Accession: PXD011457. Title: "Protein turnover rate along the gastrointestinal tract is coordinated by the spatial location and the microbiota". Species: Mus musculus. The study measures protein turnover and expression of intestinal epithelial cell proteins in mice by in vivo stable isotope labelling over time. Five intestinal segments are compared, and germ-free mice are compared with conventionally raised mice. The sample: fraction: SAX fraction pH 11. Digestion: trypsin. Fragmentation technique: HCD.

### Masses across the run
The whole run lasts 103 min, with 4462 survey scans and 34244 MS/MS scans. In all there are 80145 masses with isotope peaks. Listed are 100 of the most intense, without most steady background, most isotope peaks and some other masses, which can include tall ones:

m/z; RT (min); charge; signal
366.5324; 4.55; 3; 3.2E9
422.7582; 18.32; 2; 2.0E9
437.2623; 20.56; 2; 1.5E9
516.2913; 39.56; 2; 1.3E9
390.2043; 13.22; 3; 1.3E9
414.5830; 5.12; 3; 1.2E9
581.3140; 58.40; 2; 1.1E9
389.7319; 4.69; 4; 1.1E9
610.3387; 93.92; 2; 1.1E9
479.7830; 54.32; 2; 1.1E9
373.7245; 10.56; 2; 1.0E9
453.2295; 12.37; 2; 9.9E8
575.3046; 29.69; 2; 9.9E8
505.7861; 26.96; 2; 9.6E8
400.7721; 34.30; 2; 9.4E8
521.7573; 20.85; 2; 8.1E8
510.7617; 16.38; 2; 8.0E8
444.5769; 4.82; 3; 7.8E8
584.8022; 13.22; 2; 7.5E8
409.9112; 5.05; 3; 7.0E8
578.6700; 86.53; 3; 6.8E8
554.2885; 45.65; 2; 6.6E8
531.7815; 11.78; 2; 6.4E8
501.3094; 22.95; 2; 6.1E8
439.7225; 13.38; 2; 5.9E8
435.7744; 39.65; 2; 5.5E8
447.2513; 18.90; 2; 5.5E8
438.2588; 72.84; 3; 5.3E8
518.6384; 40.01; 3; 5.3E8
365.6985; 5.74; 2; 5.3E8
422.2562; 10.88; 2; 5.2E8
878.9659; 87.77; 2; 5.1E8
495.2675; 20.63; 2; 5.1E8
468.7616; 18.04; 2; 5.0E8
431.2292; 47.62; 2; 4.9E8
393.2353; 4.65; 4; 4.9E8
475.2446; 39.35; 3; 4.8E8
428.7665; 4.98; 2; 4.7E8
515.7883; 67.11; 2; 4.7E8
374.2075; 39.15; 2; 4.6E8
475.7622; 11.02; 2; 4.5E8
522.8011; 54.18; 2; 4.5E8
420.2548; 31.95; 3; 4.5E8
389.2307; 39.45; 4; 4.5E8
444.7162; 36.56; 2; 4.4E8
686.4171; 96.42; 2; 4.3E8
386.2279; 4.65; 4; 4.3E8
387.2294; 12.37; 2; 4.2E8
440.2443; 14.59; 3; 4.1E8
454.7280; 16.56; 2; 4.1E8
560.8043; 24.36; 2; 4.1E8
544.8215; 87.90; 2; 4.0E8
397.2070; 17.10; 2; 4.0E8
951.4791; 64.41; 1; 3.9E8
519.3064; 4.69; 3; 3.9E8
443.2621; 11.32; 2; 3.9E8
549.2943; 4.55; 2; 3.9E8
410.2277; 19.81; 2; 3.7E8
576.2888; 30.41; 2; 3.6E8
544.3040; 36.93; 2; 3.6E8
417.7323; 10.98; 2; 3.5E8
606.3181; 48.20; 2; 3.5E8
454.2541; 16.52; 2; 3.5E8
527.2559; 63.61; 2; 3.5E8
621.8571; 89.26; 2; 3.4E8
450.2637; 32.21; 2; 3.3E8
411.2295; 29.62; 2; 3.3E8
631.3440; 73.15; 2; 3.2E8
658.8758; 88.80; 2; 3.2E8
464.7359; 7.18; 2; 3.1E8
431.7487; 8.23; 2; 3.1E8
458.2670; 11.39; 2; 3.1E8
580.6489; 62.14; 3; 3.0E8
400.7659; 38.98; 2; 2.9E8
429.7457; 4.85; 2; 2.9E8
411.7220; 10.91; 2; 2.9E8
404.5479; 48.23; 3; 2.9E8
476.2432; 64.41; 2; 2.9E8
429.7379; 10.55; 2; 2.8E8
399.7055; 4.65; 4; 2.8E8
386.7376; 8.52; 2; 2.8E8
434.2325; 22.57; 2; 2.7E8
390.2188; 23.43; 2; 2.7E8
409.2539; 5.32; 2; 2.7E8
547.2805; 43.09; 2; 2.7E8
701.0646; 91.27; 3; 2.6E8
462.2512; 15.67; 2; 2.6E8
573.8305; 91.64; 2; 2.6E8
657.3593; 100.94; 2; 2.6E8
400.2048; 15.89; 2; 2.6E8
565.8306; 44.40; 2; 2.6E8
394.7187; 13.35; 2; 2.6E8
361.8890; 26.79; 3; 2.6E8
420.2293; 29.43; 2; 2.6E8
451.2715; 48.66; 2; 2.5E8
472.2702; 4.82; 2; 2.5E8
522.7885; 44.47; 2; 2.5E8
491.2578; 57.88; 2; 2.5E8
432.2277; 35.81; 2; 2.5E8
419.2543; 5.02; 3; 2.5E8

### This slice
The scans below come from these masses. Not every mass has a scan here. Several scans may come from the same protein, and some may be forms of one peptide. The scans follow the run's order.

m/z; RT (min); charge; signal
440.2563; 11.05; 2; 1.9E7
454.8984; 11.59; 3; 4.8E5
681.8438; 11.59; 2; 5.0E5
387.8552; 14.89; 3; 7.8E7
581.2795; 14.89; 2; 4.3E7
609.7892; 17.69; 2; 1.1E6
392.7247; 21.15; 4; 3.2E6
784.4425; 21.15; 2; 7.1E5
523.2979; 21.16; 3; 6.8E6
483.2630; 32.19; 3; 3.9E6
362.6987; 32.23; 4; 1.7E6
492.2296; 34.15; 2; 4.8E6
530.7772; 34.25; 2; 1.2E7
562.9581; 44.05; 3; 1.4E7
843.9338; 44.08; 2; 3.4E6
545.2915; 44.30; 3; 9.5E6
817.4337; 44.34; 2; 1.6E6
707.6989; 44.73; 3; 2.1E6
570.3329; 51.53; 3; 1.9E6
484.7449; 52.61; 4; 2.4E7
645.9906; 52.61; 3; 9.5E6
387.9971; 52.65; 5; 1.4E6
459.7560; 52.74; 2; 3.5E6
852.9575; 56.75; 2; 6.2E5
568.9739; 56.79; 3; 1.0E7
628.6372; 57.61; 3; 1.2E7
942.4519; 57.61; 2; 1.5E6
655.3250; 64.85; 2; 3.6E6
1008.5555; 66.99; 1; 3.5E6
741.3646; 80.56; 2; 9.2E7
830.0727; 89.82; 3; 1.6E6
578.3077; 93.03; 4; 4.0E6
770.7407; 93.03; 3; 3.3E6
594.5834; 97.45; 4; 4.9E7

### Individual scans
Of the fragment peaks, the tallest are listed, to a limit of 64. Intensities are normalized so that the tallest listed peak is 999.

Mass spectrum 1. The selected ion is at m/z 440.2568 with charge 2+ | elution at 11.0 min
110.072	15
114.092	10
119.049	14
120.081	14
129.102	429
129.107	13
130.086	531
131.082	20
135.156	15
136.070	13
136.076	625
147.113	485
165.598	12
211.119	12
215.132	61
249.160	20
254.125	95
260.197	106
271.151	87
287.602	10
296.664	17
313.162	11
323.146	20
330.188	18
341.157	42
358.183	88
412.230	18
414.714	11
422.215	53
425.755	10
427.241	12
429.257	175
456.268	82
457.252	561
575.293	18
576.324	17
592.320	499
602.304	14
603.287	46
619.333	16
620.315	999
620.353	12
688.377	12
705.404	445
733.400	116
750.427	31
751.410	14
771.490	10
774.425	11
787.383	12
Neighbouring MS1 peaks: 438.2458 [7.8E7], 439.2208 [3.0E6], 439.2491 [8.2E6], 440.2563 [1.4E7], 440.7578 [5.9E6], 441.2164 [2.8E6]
Sequence: NRSVYIK (prob. 0.90)
Source protein: Lupus La protein homolog (Ssb, P32067)
Fragment matches: y1-H2O at 129.102, y1-NH3 at 130.086, Imm-Y at 136.076, y1 at 147.113, b2-NH3 at 254.125, y2 at 260.197, b2 at 271.151, a3 at 330.188, b3-NH3 at 341.157, b3 at 358.183, a4 at 429.257, b4 at 457.252, a5 at 592.320, b5-H2O at 602.304, b5-NH3 at 603.287, b5 at 620.315, a6 at 705.404, b6 at 733.400

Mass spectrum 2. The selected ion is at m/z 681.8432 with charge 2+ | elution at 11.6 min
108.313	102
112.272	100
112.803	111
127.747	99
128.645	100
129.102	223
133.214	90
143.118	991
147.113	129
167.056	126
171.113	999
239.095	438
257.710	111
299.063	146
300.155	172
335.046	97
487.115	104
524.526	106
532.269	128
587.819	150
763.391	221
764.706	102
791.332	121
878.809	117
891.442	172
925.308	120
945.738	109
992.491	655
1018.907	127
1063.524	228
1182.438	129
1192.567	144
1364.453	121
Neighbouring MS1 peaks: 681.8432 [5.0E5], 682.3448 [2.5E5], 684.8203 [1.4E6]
Sequence: AVEATQVC(+57.02)RSNK (prob. 0.99)
Source protein: Membrane-bound transcription factor site-2 protease (Mbtps2, Q8CHX6)
Fragment matches: y1-H2O at 129.102, a2 at 143.118, y1 at 147.113, b2 at 171.113, b3 at 300.155, y9^2 at 532.269, y6 at 763.391, y7 at 891.442, y8 at 992.491, y9 at 1063.524, y10 at 1192.567

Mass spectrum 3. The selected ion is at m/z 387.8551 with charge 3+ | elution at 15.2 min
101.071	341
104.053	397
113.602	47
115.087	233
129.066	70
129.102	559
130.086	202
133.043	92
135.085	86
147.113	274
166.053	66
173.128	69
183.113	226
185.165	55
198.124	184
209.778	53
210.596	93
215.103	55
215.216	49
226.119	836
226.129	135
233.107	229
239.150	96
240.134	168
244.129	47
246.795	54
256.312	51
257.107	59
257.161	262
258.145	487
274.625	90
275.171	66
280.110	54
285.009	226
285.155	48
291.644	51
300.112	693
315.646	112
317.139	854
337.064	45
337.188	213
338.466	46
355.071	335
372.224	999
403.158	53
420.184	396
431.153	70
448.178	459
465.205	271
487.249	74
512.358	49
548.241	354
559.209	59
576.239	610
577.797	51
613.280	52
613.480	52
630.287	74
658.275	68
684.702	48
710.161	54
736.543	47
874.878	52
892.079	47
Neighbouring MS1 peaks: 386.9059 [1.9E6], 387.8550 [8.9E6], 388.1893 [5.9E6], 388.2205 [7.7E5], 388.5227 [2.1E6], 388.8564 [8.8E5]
Sequence: C(+57.02)RMQVDPQK (prob. 0.99)
Source protein: Solute carrier family 25 member 3 (Slc25a3, Q8VEM8)
Fragment matches: Imm-Q at 101.071, Imm-M at 104.053, y1-H2O at 129.102, y1-NH3 at 130.086, a1 at 133.043, y1 at 147.113, int. PQ-CO at 198.124, int. VD at 215.103, int. PQ at 226.119, y4^2 at 244.129, y2-H2O at 257.161, y2-NH3 at 258.145, y2 at 275.171, b4-NH3^2 at 280.110, b2-NH3 at 300.112, b2 at 317.139, y3 at 372.224, a3 at 420.184, b3-NH3 at 431.153, b3 at 448.178, y4 at 487.249, a4 at 548.241, b4-NH3 at 559.209, b4 at 576.239, b5-NH3 at 658.275

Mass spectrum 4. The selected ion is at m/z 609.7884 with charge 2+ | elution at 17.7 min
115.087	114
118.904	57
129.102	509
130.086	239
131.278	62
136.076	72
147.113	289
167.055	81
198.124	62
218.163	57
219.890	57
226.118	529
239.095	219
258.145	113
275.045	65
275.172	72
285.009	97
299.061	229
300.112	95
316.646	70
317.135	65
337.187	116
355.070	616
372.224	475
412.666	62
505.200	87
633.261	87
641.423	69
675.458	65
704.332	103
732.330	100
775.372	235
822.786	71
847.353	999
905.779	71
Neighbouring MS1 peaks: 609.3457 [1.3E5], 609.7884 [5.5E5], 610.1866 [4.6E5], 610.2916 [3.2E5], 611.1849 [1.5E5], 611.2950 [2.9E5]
Sequence: C(+57.02)RM(+57.02)QVDPQK (prob. 0.40); else (+57.02)-C(+57.02)RMQVDPQK (prob. 0.35)
Source protein: Solute carrier family 25 member 3 (Slc25a3, Q8VEM8), if the peptide is right
Fragment matches (top candidate): y1-H2O at 129.102, y1-NH3 at 130.086, y1 at 147.113, int. PQ-CO at 198.124, int. PQ at 226.118, y2-NH3 at 258.145, y2 at 275.172, b2-NH3 at 300.112, b2 at 317.135, y3 at 372.224, b3 at 505.200, b4 at 633.261, a5 at 704.332, b5 at 732.330, b6 at 847.353

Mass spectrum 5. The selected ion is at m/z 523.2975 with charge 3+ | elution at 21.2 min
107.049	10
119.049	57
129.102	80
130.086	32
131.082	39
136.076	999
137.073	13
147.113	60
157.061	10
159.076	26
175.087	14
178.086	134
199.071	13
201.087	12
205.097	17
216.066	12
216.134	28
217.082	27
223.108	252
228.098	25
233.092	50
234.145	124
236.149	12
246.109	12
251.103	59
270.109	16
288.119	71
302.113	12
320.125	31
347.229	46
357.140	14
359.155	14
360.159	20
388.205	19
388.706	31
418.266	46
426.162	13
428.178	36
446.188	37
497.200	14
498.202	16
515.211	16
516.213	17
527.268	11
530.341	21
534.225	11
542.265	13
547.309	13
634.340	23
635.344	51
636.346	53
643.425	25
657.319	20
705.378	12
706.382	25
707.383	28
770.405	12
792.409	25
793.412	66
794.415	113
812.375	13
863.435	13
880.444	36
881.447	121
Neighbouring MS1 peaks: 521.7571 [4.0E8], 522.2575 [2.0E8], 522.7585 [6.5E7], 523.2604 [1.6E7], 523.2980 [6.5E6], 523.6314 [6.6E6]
Sequence: ARNANNGNLLLRNK (prob. 0.90)
Source protein: Lupus La protein homolog (Ssb, P32067)
Fragment matches: y1-H2O at 129.102, y1-NH3 at 130.086, y2^2 at 131.082, y1 at 147.113, b5 at 527.268, y4 at 530.341, y5 at 643.425, b8 at 812.375
Probably mixed in: YSSASEAISK (2+), giving y2 at 234.145, b2 at 251.103, y3 at 347.229, y4 at 418.266, y5 at 547.309, y6 at 634.340, y7 at 705.378, y8 at 792.409

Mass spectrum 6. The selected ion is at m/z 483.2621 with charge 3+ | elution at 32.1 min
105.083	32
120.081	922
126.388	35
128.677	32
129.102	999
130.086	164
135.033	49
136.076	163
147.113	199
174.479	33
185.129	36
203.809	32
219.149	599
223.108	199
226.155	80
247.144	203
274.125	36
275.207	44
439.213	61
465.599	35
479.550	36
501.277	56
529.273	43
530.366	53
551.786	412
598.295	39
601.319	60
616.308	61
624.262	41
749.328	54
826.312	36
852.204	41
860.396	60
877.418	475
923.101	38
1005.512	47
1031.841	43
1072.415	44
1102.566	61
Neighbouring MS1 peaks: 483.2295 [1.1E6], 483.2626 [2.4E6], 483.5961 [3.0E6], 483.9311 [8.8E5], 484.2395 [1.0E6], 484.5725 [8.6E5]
Sequence: FVVPKPRSEC(+57.02)TK (prob. 0.99)
Source protein: Solute carrier family 25 member 3 (Slc25a3, Q8VEM8)
Fragment matches: Imm-F at 120.081, y1-H2O at 129.102, y1-NH3 at 130.086, y1 at 147.113, a2 at 219.149, int. PK at 226.155, b2 at 247.144, y7^2 at 439.213, y9^2 at 551.786, y10^2 at 601.319, y5 at 624.262, y7-NH3 at 860.396, y7 at 877.418, y8 at 1005.512, y9 at 1102.566

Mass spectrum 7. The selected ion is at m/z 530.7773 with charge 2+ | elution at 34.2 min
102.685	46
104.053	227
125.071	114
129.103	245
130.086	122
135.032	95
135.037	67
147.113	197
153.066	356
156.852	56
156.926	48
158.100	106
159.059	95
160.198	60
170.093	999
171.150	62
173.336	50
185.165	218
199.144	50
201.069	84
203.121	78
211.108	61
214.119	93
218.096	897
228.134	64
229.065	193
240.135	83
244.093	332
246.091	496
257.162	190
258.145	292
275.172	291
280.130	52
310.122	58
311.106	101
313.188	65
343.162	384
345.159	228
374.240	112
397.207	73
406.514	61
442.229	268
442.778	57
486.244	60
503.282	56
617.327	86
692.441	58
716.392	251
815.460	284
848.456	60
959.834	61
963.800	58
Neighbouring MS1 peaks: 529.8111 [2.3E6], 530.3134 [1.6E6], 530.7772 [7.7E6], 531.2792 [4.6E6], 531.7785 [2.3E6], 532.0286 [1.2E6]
Sequence: NMVVNEVQK (prob. 0.99)
Source protein: Integrin alpha-2 (Itga2, Q62469)
Fragment matches: Imm-M at 104.053, y1-H2O at 129.103, y1-NH3 at 130.086, y1 at 147.113, int. VV-CO at 171.150, int. VV at 199.144, int. VN at 214.119, a2 at 218.096, int. VQ at 228.134, b2-NH3 at 229.065, int. NE at 244.093, b2 at 246.091, y2-H2O at 257.162, y2-NH3 at 258.145, y2 at 275.172, int. VVN at 313.188, int. VNE at 343.162, b3 at 345.159, y3 at 374.240, int. VVNE at 442.229, y4 at 503.282, y5 at 617.327, y6 at 716.392, y7 at 815.460

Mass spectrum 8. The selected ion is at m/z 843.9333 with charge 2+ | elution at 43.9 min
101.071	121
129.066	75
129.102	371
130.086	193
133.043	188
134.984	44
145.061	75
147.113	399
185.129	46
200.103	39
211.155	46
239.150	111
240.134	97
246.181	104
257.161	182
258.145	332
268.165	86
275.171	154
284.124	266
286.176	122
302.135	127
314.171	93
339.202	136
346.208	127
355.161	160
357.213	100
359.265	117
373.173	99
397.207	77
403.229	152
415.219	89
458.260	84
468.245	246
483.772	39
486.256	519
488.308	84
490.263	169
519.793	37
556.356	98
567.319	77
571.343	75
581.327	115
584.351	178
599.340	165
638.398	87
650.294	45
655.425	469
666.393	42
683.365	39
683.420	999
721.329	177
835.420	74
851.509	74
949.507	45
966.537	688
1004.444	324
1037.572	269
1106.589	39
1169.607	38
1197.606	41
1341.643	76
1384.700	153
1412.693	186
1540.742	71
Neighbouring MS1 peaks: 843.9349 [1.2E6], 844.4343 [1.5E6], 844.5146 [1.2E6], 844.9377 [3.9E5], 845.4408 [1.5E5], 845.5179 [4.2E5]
Sequence: RVGLSAVPADAC(+57.02)SGAQK (prob. 0.99)
Source protein: N-acylneuraminate cytidylyltransferase (Cmas, Q99KK2)
Fragment matches: Imm-Q at 101.071, int. GA at 129.066, y1-H2O at 129.102, y1-NH3 at 130.086, Imm-C(cam) at 133.043, int. SG at 145.061, y1 at 147.113, int. AQ at 200.103, b2-NH3 at 239.150, y2-H2O at 257.161, y2-NH3 at 258.145, int. AVP at 268.165, y2 at 275.171, int. PAD at 284.124, int. AVPA at 339.202, y3 at 346.208, int. PADA at 355.161, int. VGLS at 357.213, y4 at 403.229, b10^2 at 483.772, y5 at 490.263, a6 at 556.356, b6-NH3 at 567.319, b6 at 584.351, y6 at 650.294, a7 at 655.425, b7-NH3 at 666.393, b7 at 683.420, y7 at 721.329, p-NH3^2 at 835.420, b9 at 851.509, b10-NH3 at 949.507, b10 at 966.537, y10 at 1004.444, b11 at 1037.572, a12 at 1169.607, b12 at 1197.606, a15 at 1384.700, b15 at 1412.693, b16 at 1540.742

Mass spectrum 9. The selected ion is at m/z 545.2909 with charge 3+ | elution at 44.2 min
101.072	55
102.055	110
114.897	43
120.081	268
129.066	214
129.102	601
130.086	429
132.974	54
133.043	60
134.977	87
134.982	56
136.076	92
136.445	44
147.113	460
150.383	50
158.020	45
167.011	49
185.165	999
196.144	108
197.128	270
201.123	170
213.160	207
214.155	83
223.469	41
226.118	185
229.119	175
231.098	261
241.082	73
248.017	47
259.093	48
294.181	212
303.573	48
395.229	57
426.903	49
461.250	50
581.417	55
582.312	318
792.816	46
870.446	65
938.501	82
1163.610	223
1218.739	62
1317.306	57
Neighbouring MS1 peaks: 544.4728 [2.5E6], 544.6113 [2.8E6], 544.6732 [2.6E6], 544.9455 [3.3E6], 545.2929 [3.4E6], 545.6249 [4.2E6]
Sequence: IVEEPQSNRSVTFK (prob. 0.90)
Source protein: Serine/threonine-protein kinase OSR1 (Oxsr1, Q6P9R2)
Fragment matches: Imm-Q at 101.072, Imm-E at 102.055, Imm-F at 120.081, y1-H2O at 129.102, y1-NH3 at 130.086, y1 at 147.113, a2 at 185.165, int. VT at 201.123, b2 at 213.160, int. PQ at 226.118, int. VE at 229.119, int. EE-CO at 231.098, int. EE-H2O at 241.082, int. EE at 259.093, y2 at 294.181, y3 at 395.229, y10^2 at 582.312, y8 at 938.501, y10 at 1163.610

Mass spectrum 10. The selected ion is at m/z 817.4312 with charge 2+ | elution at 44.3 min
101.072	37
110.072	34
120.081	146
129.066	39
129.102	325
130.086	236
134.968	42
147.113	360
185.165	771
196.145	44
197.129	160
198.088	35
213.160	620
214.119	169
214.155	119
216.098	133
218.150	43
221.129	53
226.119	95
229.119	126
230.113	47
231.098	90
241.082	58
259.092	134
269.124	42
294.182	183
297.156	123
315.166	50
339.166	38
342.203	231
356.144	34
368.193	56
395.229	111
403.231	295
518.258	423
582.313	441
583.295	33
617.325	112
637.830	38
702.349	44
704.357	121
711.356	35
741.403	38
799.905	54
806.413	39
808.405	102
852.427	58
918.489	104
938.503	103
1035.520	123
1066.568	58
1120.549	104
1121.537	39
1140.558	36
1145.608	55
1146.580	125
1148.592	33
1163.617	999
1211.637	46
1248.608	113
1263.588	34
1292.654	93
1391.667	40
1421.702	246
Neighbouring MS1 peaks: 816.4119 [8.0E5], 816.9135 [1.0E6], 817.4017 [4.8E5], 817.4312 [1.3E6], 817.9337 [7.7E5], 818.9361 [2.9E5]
The same neutral mass as scan 9, in a different charge state and at about the same time. The peaks in common include that scan's b2, y1, y2, y3, y8, y10 and y10^2.
Sequence: IVEEPQSNRSVTFK (prob. 0.99)
Source protein: Serine/threonine-protein kinase OSR1 (Oxsr1, Q6P9R2)
Fragment matches: Imm-Q at 101.072, Imm-F at 120.081, y1-H2O at 129.102, y1-NH3 at 130.086, y1 at 147.113, a2 at 185.165, int. QS-H2O at 198.088, b2 at 213.160, int. QS at 216.098, int. PQ at 226.119, int. VE at 229.119, int. EE-CO at 231.098, int. EE-H2O at 241.082, int. EE at 259.092, y2 at 294.182, b3 at 342.203, int. EEP at 356.144, y3 at 395.229, y10^2 at 582.313, int. PQSNR at 583.295, y11-H2O^2 at 637.830, y12-H2O^2 at 702.349, y12^2 at 711.356, y8 at 938.503, b9-H2O at 1035.520, y9 at 1066.568, b10 at 1140.558, y10-H2O at 1145.608, y10 at 1163.617, y11 at 1292.654, y12 at 1421.702

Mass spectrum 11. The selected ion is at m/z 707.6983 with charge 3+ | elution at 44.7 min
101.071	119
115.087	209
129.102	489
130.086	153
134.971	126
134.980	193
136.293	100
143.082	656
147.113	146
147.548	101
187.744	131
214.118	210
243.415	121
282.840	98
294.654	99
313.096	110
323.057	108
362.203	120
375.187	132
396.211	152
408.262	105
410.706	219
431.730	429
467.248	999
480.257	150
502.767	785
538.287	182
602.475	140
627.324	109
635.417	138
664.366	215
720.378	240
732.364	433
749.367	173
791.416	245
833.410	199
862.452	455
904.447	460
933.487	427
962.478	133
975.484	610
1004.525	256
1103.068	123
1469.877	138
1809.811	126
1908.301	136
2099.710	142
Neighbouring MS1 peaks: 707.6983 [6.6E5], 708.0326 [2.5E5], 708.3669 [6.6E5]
Sequence: LAQQHAAAAAAAAAATNQQGSAK (prob. 0.99)
Source protein: F-box-like/WD repeat-containing protein TBL1XR1 (Tbl1xr1, Q8BHJ5)
Fragment matches: Imm-Q at 101.071, int. AA-CO at 115.087, y1-H2O at 129.102, y1-NH3 at 130.086, int. AA at 143.082, y1 at 147.113, int. AAA at 214.118, y4 at 362.203, b8^2 at 396.211, b9^2 at 431.730, b10^2 at 467.248, b11^2 at 502.767, b12^2 at 538.287, b7 at 720.378, y7 at 732.364, b8 at 791.416, y8 at 833.410, b9 at 862.452, y9 at 904.447, b10 at 933.487, y10 at 975.484, b11 at 1004.525

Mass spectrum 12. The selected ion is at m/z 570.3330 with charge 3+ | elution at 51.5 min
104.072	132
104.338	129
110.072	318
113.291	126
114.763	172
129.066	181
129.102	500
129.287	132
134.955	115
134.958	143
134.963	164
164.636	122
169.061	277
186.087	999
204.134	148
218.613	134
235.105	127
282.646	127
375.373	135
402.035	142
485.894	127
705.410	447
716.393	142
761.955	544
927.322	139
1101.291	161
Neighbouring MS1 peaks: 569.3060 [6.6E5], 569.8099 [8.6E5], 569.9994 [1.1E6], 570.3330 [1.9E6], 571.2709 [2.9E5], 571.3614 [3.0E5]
Sequence: GQILNIQMRRTLHK as its M+1 isotope (prob. 0.60)
Source protein: Lupus La protein homolog (Ssb, P32067), if the peptide is right
Fragment matches: Imm-H at 110.072, y1-H2O at 129.102, b2-NH3 at 169.061, b2 at 186.087, y11^2 at 705.410, y12^2 at 761.955

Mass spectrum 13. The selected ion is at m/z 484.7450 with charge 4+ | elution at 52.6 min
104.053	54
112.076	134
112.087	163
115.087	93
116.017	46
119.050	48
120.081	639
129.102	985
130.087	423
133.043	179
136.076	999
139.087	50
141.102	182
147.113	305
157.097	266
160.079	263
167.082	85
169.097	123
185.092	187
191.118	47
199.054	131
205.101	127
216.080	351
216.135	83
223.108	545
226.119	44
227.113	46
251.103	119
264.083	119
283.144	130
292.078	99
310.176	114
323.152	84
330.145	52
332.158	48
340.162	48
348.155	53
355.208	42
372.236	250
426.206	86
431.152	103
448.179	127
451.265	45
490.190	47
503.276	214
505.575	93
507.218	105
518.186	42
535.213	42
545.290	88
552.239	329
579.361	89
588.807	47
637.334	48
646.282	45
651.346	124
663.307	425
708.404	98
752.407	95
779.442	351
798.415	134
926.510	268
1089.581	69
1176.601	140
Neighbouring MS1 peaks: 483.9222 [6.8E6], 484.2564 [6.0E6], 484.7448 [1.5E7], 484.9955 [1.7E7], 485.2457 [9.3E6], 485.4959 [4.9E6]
Sequence: C(+57.02)MRSKPSYFAERLYK (prob. 0.99)
Source protein: Annexin A4 (Anxa4, P97429)
Fragment matches: Imm-M at 104.053, Imm-R-NH3 at 112.087, Imm-F at 120.081, y1-H2O at 129.102, y1-NH3 at 130.087, a1 at 133.043, Imm-Y at 136.076, y1 at 147.113, int. PS-CO at 157.097, int. PS-H2O at 167.082, int. PS at 185.092, b3-NH3^2 at 216.080, int. SK at 216.135, int. SY-CO at 223.108, int. SY at 251.103, a2 at 264.083, b2 at 292.078, y2 at 310.176, b5-H2O^2 at 323.152, int. PSY-H2O at 330.145, b5^2 at 332.158, int. PSY at 348.155, int. RSK at 372.236, b3-NH3 at 431.152, b3 at 448.179, int. MRSK at 503.276, a4 at 507.218, b4-NH3 at 518.186, b4 at 535.213, y8^2 at 545.290, y4 at 579.361, y9^2 at 588.807, y10^2 at 637.334, b5-NH3 at 646.282, b5 at 663.307, y5 at 708.404, y6 at 779.442, y7 at 926.510, y8 at 1089.581, y9 at 1176.601

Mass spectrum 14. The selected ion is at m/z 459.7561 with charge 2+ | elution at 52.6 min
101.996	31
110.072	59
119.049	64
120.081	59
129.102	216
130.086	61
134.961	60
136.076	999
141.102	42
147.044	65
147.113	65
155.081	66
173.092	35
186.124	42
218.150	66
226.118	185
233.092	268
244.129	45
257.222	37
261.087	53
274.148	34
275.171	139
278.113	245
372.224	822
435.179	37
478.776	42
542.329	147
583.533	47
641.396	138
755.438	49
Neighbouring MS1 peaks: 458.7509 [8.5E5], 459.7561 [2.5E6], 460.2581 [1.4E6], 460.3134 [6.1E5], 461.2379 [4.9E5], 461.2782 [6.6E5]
Sequence: YNVGLPGAK (prob. 0.99)
Source protein: Integrin alpha-2 (Itga2, Q62469)
Fragment matches: y1-H2O at 129.102, y1-NH3 at 130.086, Imm-Y at 136.076, y1 at 147.113, int. PG at 155.081, y2 at 218.150, int. PGA at 226.118, b2-NH3 at 261.087, y3 at 275.171, b2 at 278.113, y4 at 372.224, y6 at 542.329, y7 at 641.396, y8 at 755.438

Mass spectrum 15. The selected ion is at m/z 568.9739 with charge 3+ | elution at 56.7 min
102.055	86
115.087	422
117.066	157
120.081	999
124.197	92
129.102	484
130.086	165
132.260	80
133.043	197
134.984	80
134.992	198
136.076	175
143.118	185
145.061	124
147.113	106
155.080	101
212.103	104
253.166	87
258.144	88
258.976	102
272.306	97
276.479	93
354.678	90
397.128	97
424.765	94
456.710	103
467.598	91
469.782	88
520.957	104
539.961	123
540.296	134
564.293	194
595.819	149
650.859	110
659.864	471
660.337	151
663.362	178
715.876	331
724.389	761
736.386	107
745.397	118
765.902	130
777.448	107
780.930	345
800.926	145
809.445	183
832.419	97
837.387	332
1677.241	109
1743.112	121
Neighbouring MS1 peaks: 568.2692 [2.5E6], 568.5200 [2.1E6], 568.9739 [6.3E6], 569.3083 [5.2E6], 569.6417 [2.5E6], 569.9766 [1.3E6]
Sequence: SGIEVRLISERAC(+57.02)SK (prob. 0.99)
Source protein: N-acylneuraminate cytidylyltransferase (Cmas, Q99KK2)
Fragment matches: Imm-E at 102.055, a2 at 117.066, y1-H2O at 129.102, y1-NH3 at 130.086, Imm-C(cam) at 133.043, b2 at 145.061, y1 at 147.113, b3 at 258.144, y13^3 at 520.957, y14^3 at 539.961, y14^3 13C at 540.296, y11-H2O^2 at 650.859, y11^2 at 659.864, y12-NH3^2 at 715.876, y12^2 at 724.389, b13^2 at 736.386, y13^2 at 780.930, y14-NH3^2 at 800.926, y14^2 at 809.445, y7 at 837.387

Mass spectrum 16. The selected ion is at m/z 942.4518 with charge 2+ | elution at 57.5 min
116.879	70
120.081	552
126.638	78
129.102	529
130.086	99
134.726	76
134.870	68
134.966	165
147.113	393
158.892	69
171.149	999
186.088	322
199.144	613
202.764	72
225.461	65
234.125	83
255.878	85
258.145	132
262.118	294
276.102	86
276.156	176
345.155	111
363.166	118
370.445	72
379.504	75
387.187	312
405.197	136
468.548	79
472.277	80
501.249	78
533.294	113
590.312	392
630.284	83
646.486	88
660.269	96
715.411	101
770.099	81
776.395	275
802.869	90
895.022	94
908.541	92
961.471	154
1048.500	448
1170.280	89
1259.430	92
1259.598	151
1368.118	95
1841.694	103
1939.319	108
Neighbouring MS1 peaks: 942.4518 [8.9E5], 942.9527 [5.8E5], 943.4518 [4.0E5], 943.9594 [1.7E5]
Sequence: VVFNTM(+15.99)QSGQWGKEEK (prob. 0.99)
Source protein: Galectin-4 (Lgals4, Q8K419)
Fragment matches: Imm-F at 120.081, y1-H2O at 129.102, y1-NH3 at 130.086, y1 at 147.113, a2 at 171.149, int. GQ at 186.088, b2 at 199.144, int. FN-CO at 234.125, y2-H2O at 258.145, int. FN at 262.118, int. M(+15.99)Q at 276.102, y2 at 276.156, int. FNT-H2O at 345.155, int. FNT at 363.166, y3-H2O at 387.187, y3 at 405.197, int. WGKE at 501.249, y4 at 533.294, y5 at 590.312, y6 at 776.395, y8 at 961.471, y9 at 1048.500, y11-CH4SO at 1259.598

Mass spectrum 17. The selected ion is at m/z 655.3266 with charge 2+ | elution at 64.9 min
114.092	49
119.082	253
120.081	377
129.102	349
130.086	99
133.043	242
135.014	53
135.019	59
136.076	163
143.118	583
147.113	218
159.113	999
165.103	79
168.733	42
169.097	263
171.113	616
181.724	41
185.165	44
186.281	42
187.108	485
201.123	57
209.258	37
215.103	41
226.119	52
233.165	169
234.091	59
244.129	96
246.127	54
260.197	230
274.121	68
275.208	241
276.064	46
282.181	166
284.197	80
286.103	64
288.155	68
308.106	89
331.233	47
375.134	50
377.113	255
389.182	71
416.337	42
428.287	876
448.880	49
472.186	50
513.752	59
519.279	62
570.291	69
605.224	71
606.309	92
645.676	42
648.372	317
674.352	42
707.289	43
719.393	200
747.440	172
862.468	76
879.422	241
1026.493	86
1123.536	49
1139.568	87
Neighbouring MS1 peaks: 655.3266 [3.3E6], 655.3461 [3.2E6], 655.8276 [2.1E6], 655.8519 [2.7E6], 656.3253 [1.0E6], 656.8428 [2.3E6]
Sequence: SVTC(+57.02)DVGYPALK (prob. 0.99)
Source protein: Integrin alpha-2 (Itga2, Q62469)
Fragment matches: y1-H2O at 129.102, y1-NH3 at 130.086, Imm-C(cam) at 133.043, Imm-Y at 136.076, y1 at 147.113, a2 at 159.113, b2-H2O at 169.097, b2 at 187.108, int. VT at 201.123, int. DV at 215.103, y2 at 260.197, int. C(+57.02)D at 276.064, int. PAL at 282.181, b3 at 288.155, y3 at 331.233, int. C(+57.02)DV at 375.134, int. TC(+57.02)D at 377.113, int. GYPA at 389.182, y4 at 428.287, y6 at 648.372, y7 at 747.440, y8 at 862.468, y10 at 1123.536
Probably mixed in: AVLFC(+57.02)LSEDKK (2+), giving b2 at 171.113, y2 at 275.208, b3 at 284.197, y4 at 519.279, y5 at 606.309, y6 at 719.393, y7 at 879.422, y8 at 1026.493

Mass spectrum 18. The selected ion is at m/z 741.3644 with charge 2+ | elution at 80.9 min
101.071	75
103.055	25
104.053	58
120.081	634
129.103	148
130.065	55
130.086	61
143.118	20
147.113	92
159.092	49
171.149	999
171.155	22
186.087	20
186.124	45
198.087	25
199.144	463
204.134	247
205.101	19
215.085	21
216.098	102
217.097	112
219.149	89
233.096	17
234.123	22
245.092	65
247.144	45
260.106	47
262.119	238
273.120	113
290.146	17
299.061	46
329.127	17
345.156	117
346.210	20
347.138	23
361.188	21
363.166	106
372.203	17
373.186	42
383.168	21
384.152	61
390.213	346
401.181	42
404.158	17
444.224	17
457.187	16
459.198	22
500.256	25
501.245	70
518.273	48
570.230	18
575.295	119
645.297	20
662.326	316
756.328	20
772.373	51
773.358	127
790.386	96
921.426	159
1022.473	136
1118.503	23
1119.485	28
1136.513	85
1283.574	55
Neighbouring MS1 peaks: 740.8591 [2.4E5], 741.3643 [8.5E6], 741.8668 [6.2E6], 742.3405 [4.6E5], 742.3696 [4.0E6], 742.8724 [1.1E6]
Sequence: VVFNTMQSGQWGK (prob. 0.99)
Source protein: Galectin-4 (Lgals4, Q8K419)
Fragment matches: Imm-Q at 101.071, Imm-M at 104.053, Imm-F at 120.081, y1-H2O at 129.103, y1-NH3 at 130.086, y1 at 147.113, Imm-W at 159.092, a2 at 171.149, int. GQ at 186.087, y2-H2O at 186.124, int. NT-H2O at 198.087, b2 at 199.144, y2 at 204.134, int. TM-CO at 205.101, int. TM-H2O at 215.085, int. NT at 216.098, int. VF-CO at 219.149, int. TM at 233.096, int. FN-CO at 234.123, int. VF at 247.144, int. MQ at 260.106, int. FN at 262.119, int. QSG at 273.120, int. NTM-H2O at 329.127, int. FNT-H2O at 345.156, b3 at 346.210, int. NTM at 347.138, int. VFN at 361.188, int. FNT at 363.166, y3-H2O at 372.203, y3-NH3 at 373.186, y3 at 390.213, int. QSGQ at 401.181, int. MQSG at 404.158, int. SGQW at 459.198, y4-NH3 at 501.245, y4 at 518.273, y5 at 575.295, y6-NH3 at 645.297, y6 at 662.326, y7-H2O at 772.373, y7-NH3 at 773.358, y7 at 790.386, y8 at 921.426, y9 at 1022.473, y10-H2O at 1118.503, y10-NH3 at 1119.485, y10 at 1136.513, y11 at 1283.574

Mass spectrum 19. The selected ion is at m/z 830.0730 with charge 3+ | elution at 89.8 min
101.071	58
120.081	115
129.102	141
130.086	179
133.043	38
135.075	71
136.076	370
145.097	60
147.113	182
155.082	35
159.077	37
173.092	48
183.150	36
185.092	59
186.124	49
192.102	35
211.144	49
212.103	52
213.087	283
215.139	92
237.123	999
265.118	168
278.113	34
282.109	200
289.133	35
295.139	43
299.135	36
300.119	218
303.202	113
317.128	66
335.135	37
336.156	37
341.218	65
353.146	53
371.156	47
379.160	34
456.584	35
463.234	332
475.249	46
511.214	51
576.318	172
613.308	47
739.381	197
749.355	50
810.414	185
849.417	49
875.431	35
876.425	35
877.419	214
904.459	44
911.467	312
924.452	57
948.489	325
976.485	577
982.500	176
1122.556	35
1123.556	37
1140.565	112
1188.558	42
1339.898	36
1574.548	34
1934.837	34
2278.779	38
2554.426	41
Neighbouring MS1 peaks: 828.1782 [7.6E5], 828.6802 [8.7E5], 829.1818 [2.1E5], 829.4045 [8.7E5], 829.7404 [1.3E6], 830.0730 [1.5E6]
Sequence: TYNVDRQVPDSAGTATAYLC(+57.02)GVK as its M+2 isotope (prob. 0.99)
Source protein: Alkaline phosphatase (Alpi, F8VPQ6)
Fragment matches: Imm-Q at 101.071, y1-H2O at 129.102, y1-NH3 at 130.086, Imm-C(cam) at 133.043, Imm-Y at 136.076, int. TA-CO at 145.097, y1 at 147.113, int. TA-H2O at 155.082, int. SA at 159.077, int. TA at 173.092, int. PD-CO at 185.092, int. PD at 213.087, a2 at 237.123, b2 at 265.118, int. YN at 278.113, int. PDS-H2O at 282.109, int. PDS at 300.119, y3 at 303.202, int. C(+57.02)GV at 317.128, int. TAY at 336.156, int. PDSA at 371.156, b3 at 379.160, y4 at 463.234, y5 at 576.318, y6 at 739.381, b6 at 749.355, y7 at 810.414, a7 at 849.417, b7 at 877.419, y8 at 911.467, a8 at 948.489, b8 at 976.485, y9 at 982.500, y11-H2O at 1122.556, y11-H2O 13C at 1123.556, y11 at 1140.565, b10 at 1188.558

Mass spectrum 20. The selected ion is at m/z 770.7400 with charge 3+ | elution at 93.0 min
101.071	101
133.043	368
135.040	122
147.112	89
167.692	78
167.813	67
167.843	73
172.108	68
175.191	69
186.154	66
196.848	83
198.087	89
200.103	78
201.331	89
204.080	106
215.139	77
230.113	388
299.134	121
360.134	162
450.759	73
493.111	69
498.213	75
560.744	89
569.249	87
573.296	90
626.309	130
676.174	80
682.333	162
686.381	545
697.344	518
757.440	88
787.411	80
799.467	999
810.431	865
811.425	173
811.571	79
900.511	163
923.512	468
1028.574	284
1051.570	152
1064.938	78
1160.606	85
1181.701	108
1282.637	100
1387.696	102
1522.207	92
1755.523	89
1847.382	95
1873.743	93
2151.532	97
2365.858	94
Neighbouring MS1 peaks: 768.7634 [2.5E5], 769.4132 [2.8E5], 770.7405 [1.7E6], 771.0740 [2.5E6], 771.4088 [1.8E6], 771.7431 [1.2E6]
Sequence: TVRDTLITQC(+57.02)AQILAC(+57.02)YRK (prob. 0.99)
Source protein: SEC24 homolog C, COPII coat complex component (Sec24c, G3X972)
Fragment matches: Imm-Q at 101.071, Imm-C(cam) at 133.043, y1 at 147.112, int. AQ-CO at 172.108, int. AQ at 200.103, int. TL at 215.139, int. TQ at 230.113, int. QC(+57.02)A at 360.134, b8^2 at 450.759, b5 at 573.296, y4 at 626.309, b6 at 686.381, y5 at 697.344, b7 at 799.467, y6 at 810.431, b8 at 900.511, y7 at 923.512, b9 at 1028.574, y8 at 1051.570, y10 at 1282.637, b12 at 1387.696

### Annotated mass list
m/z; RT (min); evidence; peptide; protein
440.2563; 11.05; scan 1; NRSVYIK; Ssb
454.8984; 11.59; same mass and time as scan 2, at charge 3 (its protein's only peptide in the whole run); AVEATQVC(+57.02)RSNK; Mbtps2 (rests on one peptide)
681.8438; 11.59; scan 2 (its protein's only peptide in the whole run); AVEATQVC(+57.02)RSNK; Mbtps2 (rests on one peptide)
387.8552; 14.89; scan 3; C(+57.02)RMQVDPQK; Slc25a3
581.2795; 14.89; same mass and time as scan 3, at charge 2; C(+57.02)RMQVDPQK; Slc25a3
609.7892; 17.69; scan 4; C(+57.02)RM(+57.02)QVDPQK (only a guess); Slc25a3, if the peptide is right
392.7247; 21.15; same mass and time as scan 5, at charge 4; ARNANNGNLLLRNK; Ssb
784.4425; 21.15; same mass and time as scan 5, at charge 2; ARNANNGNLLLRNK; Ssb
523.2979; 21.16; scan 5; ARNANNGNLLLRNK; Ssb
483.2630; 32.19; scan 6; FVVPKPRSEC(+57.02)TK; Slc25a3
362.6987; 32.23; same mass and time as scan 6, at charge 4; FVVPKPRSEC(+57.02)TK; Slc25a3
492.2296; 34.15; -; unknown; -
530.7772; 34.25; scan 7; NMVVNEVQK; Itga2
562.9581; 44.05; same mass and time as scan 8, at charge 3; RVGLSAVPADAC(+57.02)SGAQK; Cmas
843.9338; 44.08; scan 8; RVGLSAVPADAC(+57.02)SGAQK; Cmas
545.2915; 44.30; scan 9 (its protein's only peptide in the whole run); IVEEPQSNRSVTFK; Oxsr1 (rests on one peptide)
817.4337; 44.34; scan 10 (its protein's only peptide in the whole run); IVEEPQSNRSVTFK; Oxsr1 (rests on one peptide)
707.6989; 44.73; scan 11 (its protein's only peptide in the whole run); LAQQHAAAAAAAAAATNQQGSAK; Tbl1xr1 (rests on one peptide)
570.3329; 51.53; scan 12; GQILNIQMRRTLHK as its M+1 isotope (uncertain); Ssb, if the peptide is right
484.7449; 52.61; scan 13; C(+57.02)MRSKPSYFAERLYK; Anxa4
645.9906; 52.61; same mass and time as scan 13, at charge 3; C(+57.02)MRSKPSYFAERLYK; Anxa4
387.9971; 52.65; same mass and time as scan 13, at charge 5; C(+57.02)MRSKPSYFAERLYK; Anxa4
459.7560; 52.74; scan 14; YNVGLPGAK; Itga2
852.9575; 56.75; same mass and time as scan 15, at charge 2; SGIEVRLISERAC(+57.02)SK; Cmas
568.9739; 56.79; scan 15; SGIEVRLISERAC(+57.02)SK; Cmas
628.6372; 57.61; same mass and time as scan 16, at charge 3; VVFNTM(+15.99)QSGQWGKEEK; Lgals4
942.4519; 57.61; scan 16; VVFNTM(+15.99)QSGQWGKEEK; Lgals4
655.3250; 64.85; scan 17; SVTC(+57.02)DVGYPALK; Itga2
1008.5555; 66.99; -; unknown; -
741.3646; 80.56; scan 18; VVFNTMQSGQWGK; Lgals4
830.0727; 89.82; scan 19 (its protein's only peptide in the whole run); TYNVDRQVPDSAGTATAYLC(+57.02)GVK as its M+2 isotope; Alpi (rests on one peptide)
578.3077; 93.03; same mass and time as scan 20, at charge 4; TVRDTLITQC(+57.02)AQILAC(+57.02)YRK; Sec24c
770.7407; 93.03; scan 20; TVRDTLITQC(+57.02)AQILAC(+57.02)YRK; Sec24c
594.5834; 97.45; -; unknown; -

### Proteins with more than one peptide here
- Scans 1 and 5: 2 peptides of Lupus La protein homolog (Ssb, P32067). These scans cover residues 110-116 and 285-298 of its 415 residues. Scan 12 may belong here too.
- Scans 3 and 6: 2 peptides of Solute carrier family 25 member 3 (Slc25a3, Q8VEM8). These scans cover residues 86-94 and 243-254 of its 357 residues. Scan 4 may belong here too.
- Scans 7, 14 and 17: 3 peptides of Integrin alpha-2 (Itga2, Q62469). These scans cover residues 27-35, 725-733 and 870-881 of its 1178 residues.
- Scans 8 and 15: 2 peptides of N-acylneuraminate cytidylyltransferase (Cmas, Q99KK2). These scans cover residues 315-329 and 381-397 of its 432 residues.
- Scans 16 and 18: 2 peptides of Galectin-4 (Lgals4, Q8K419). These scans cover residues 74-89 of its 326 residues.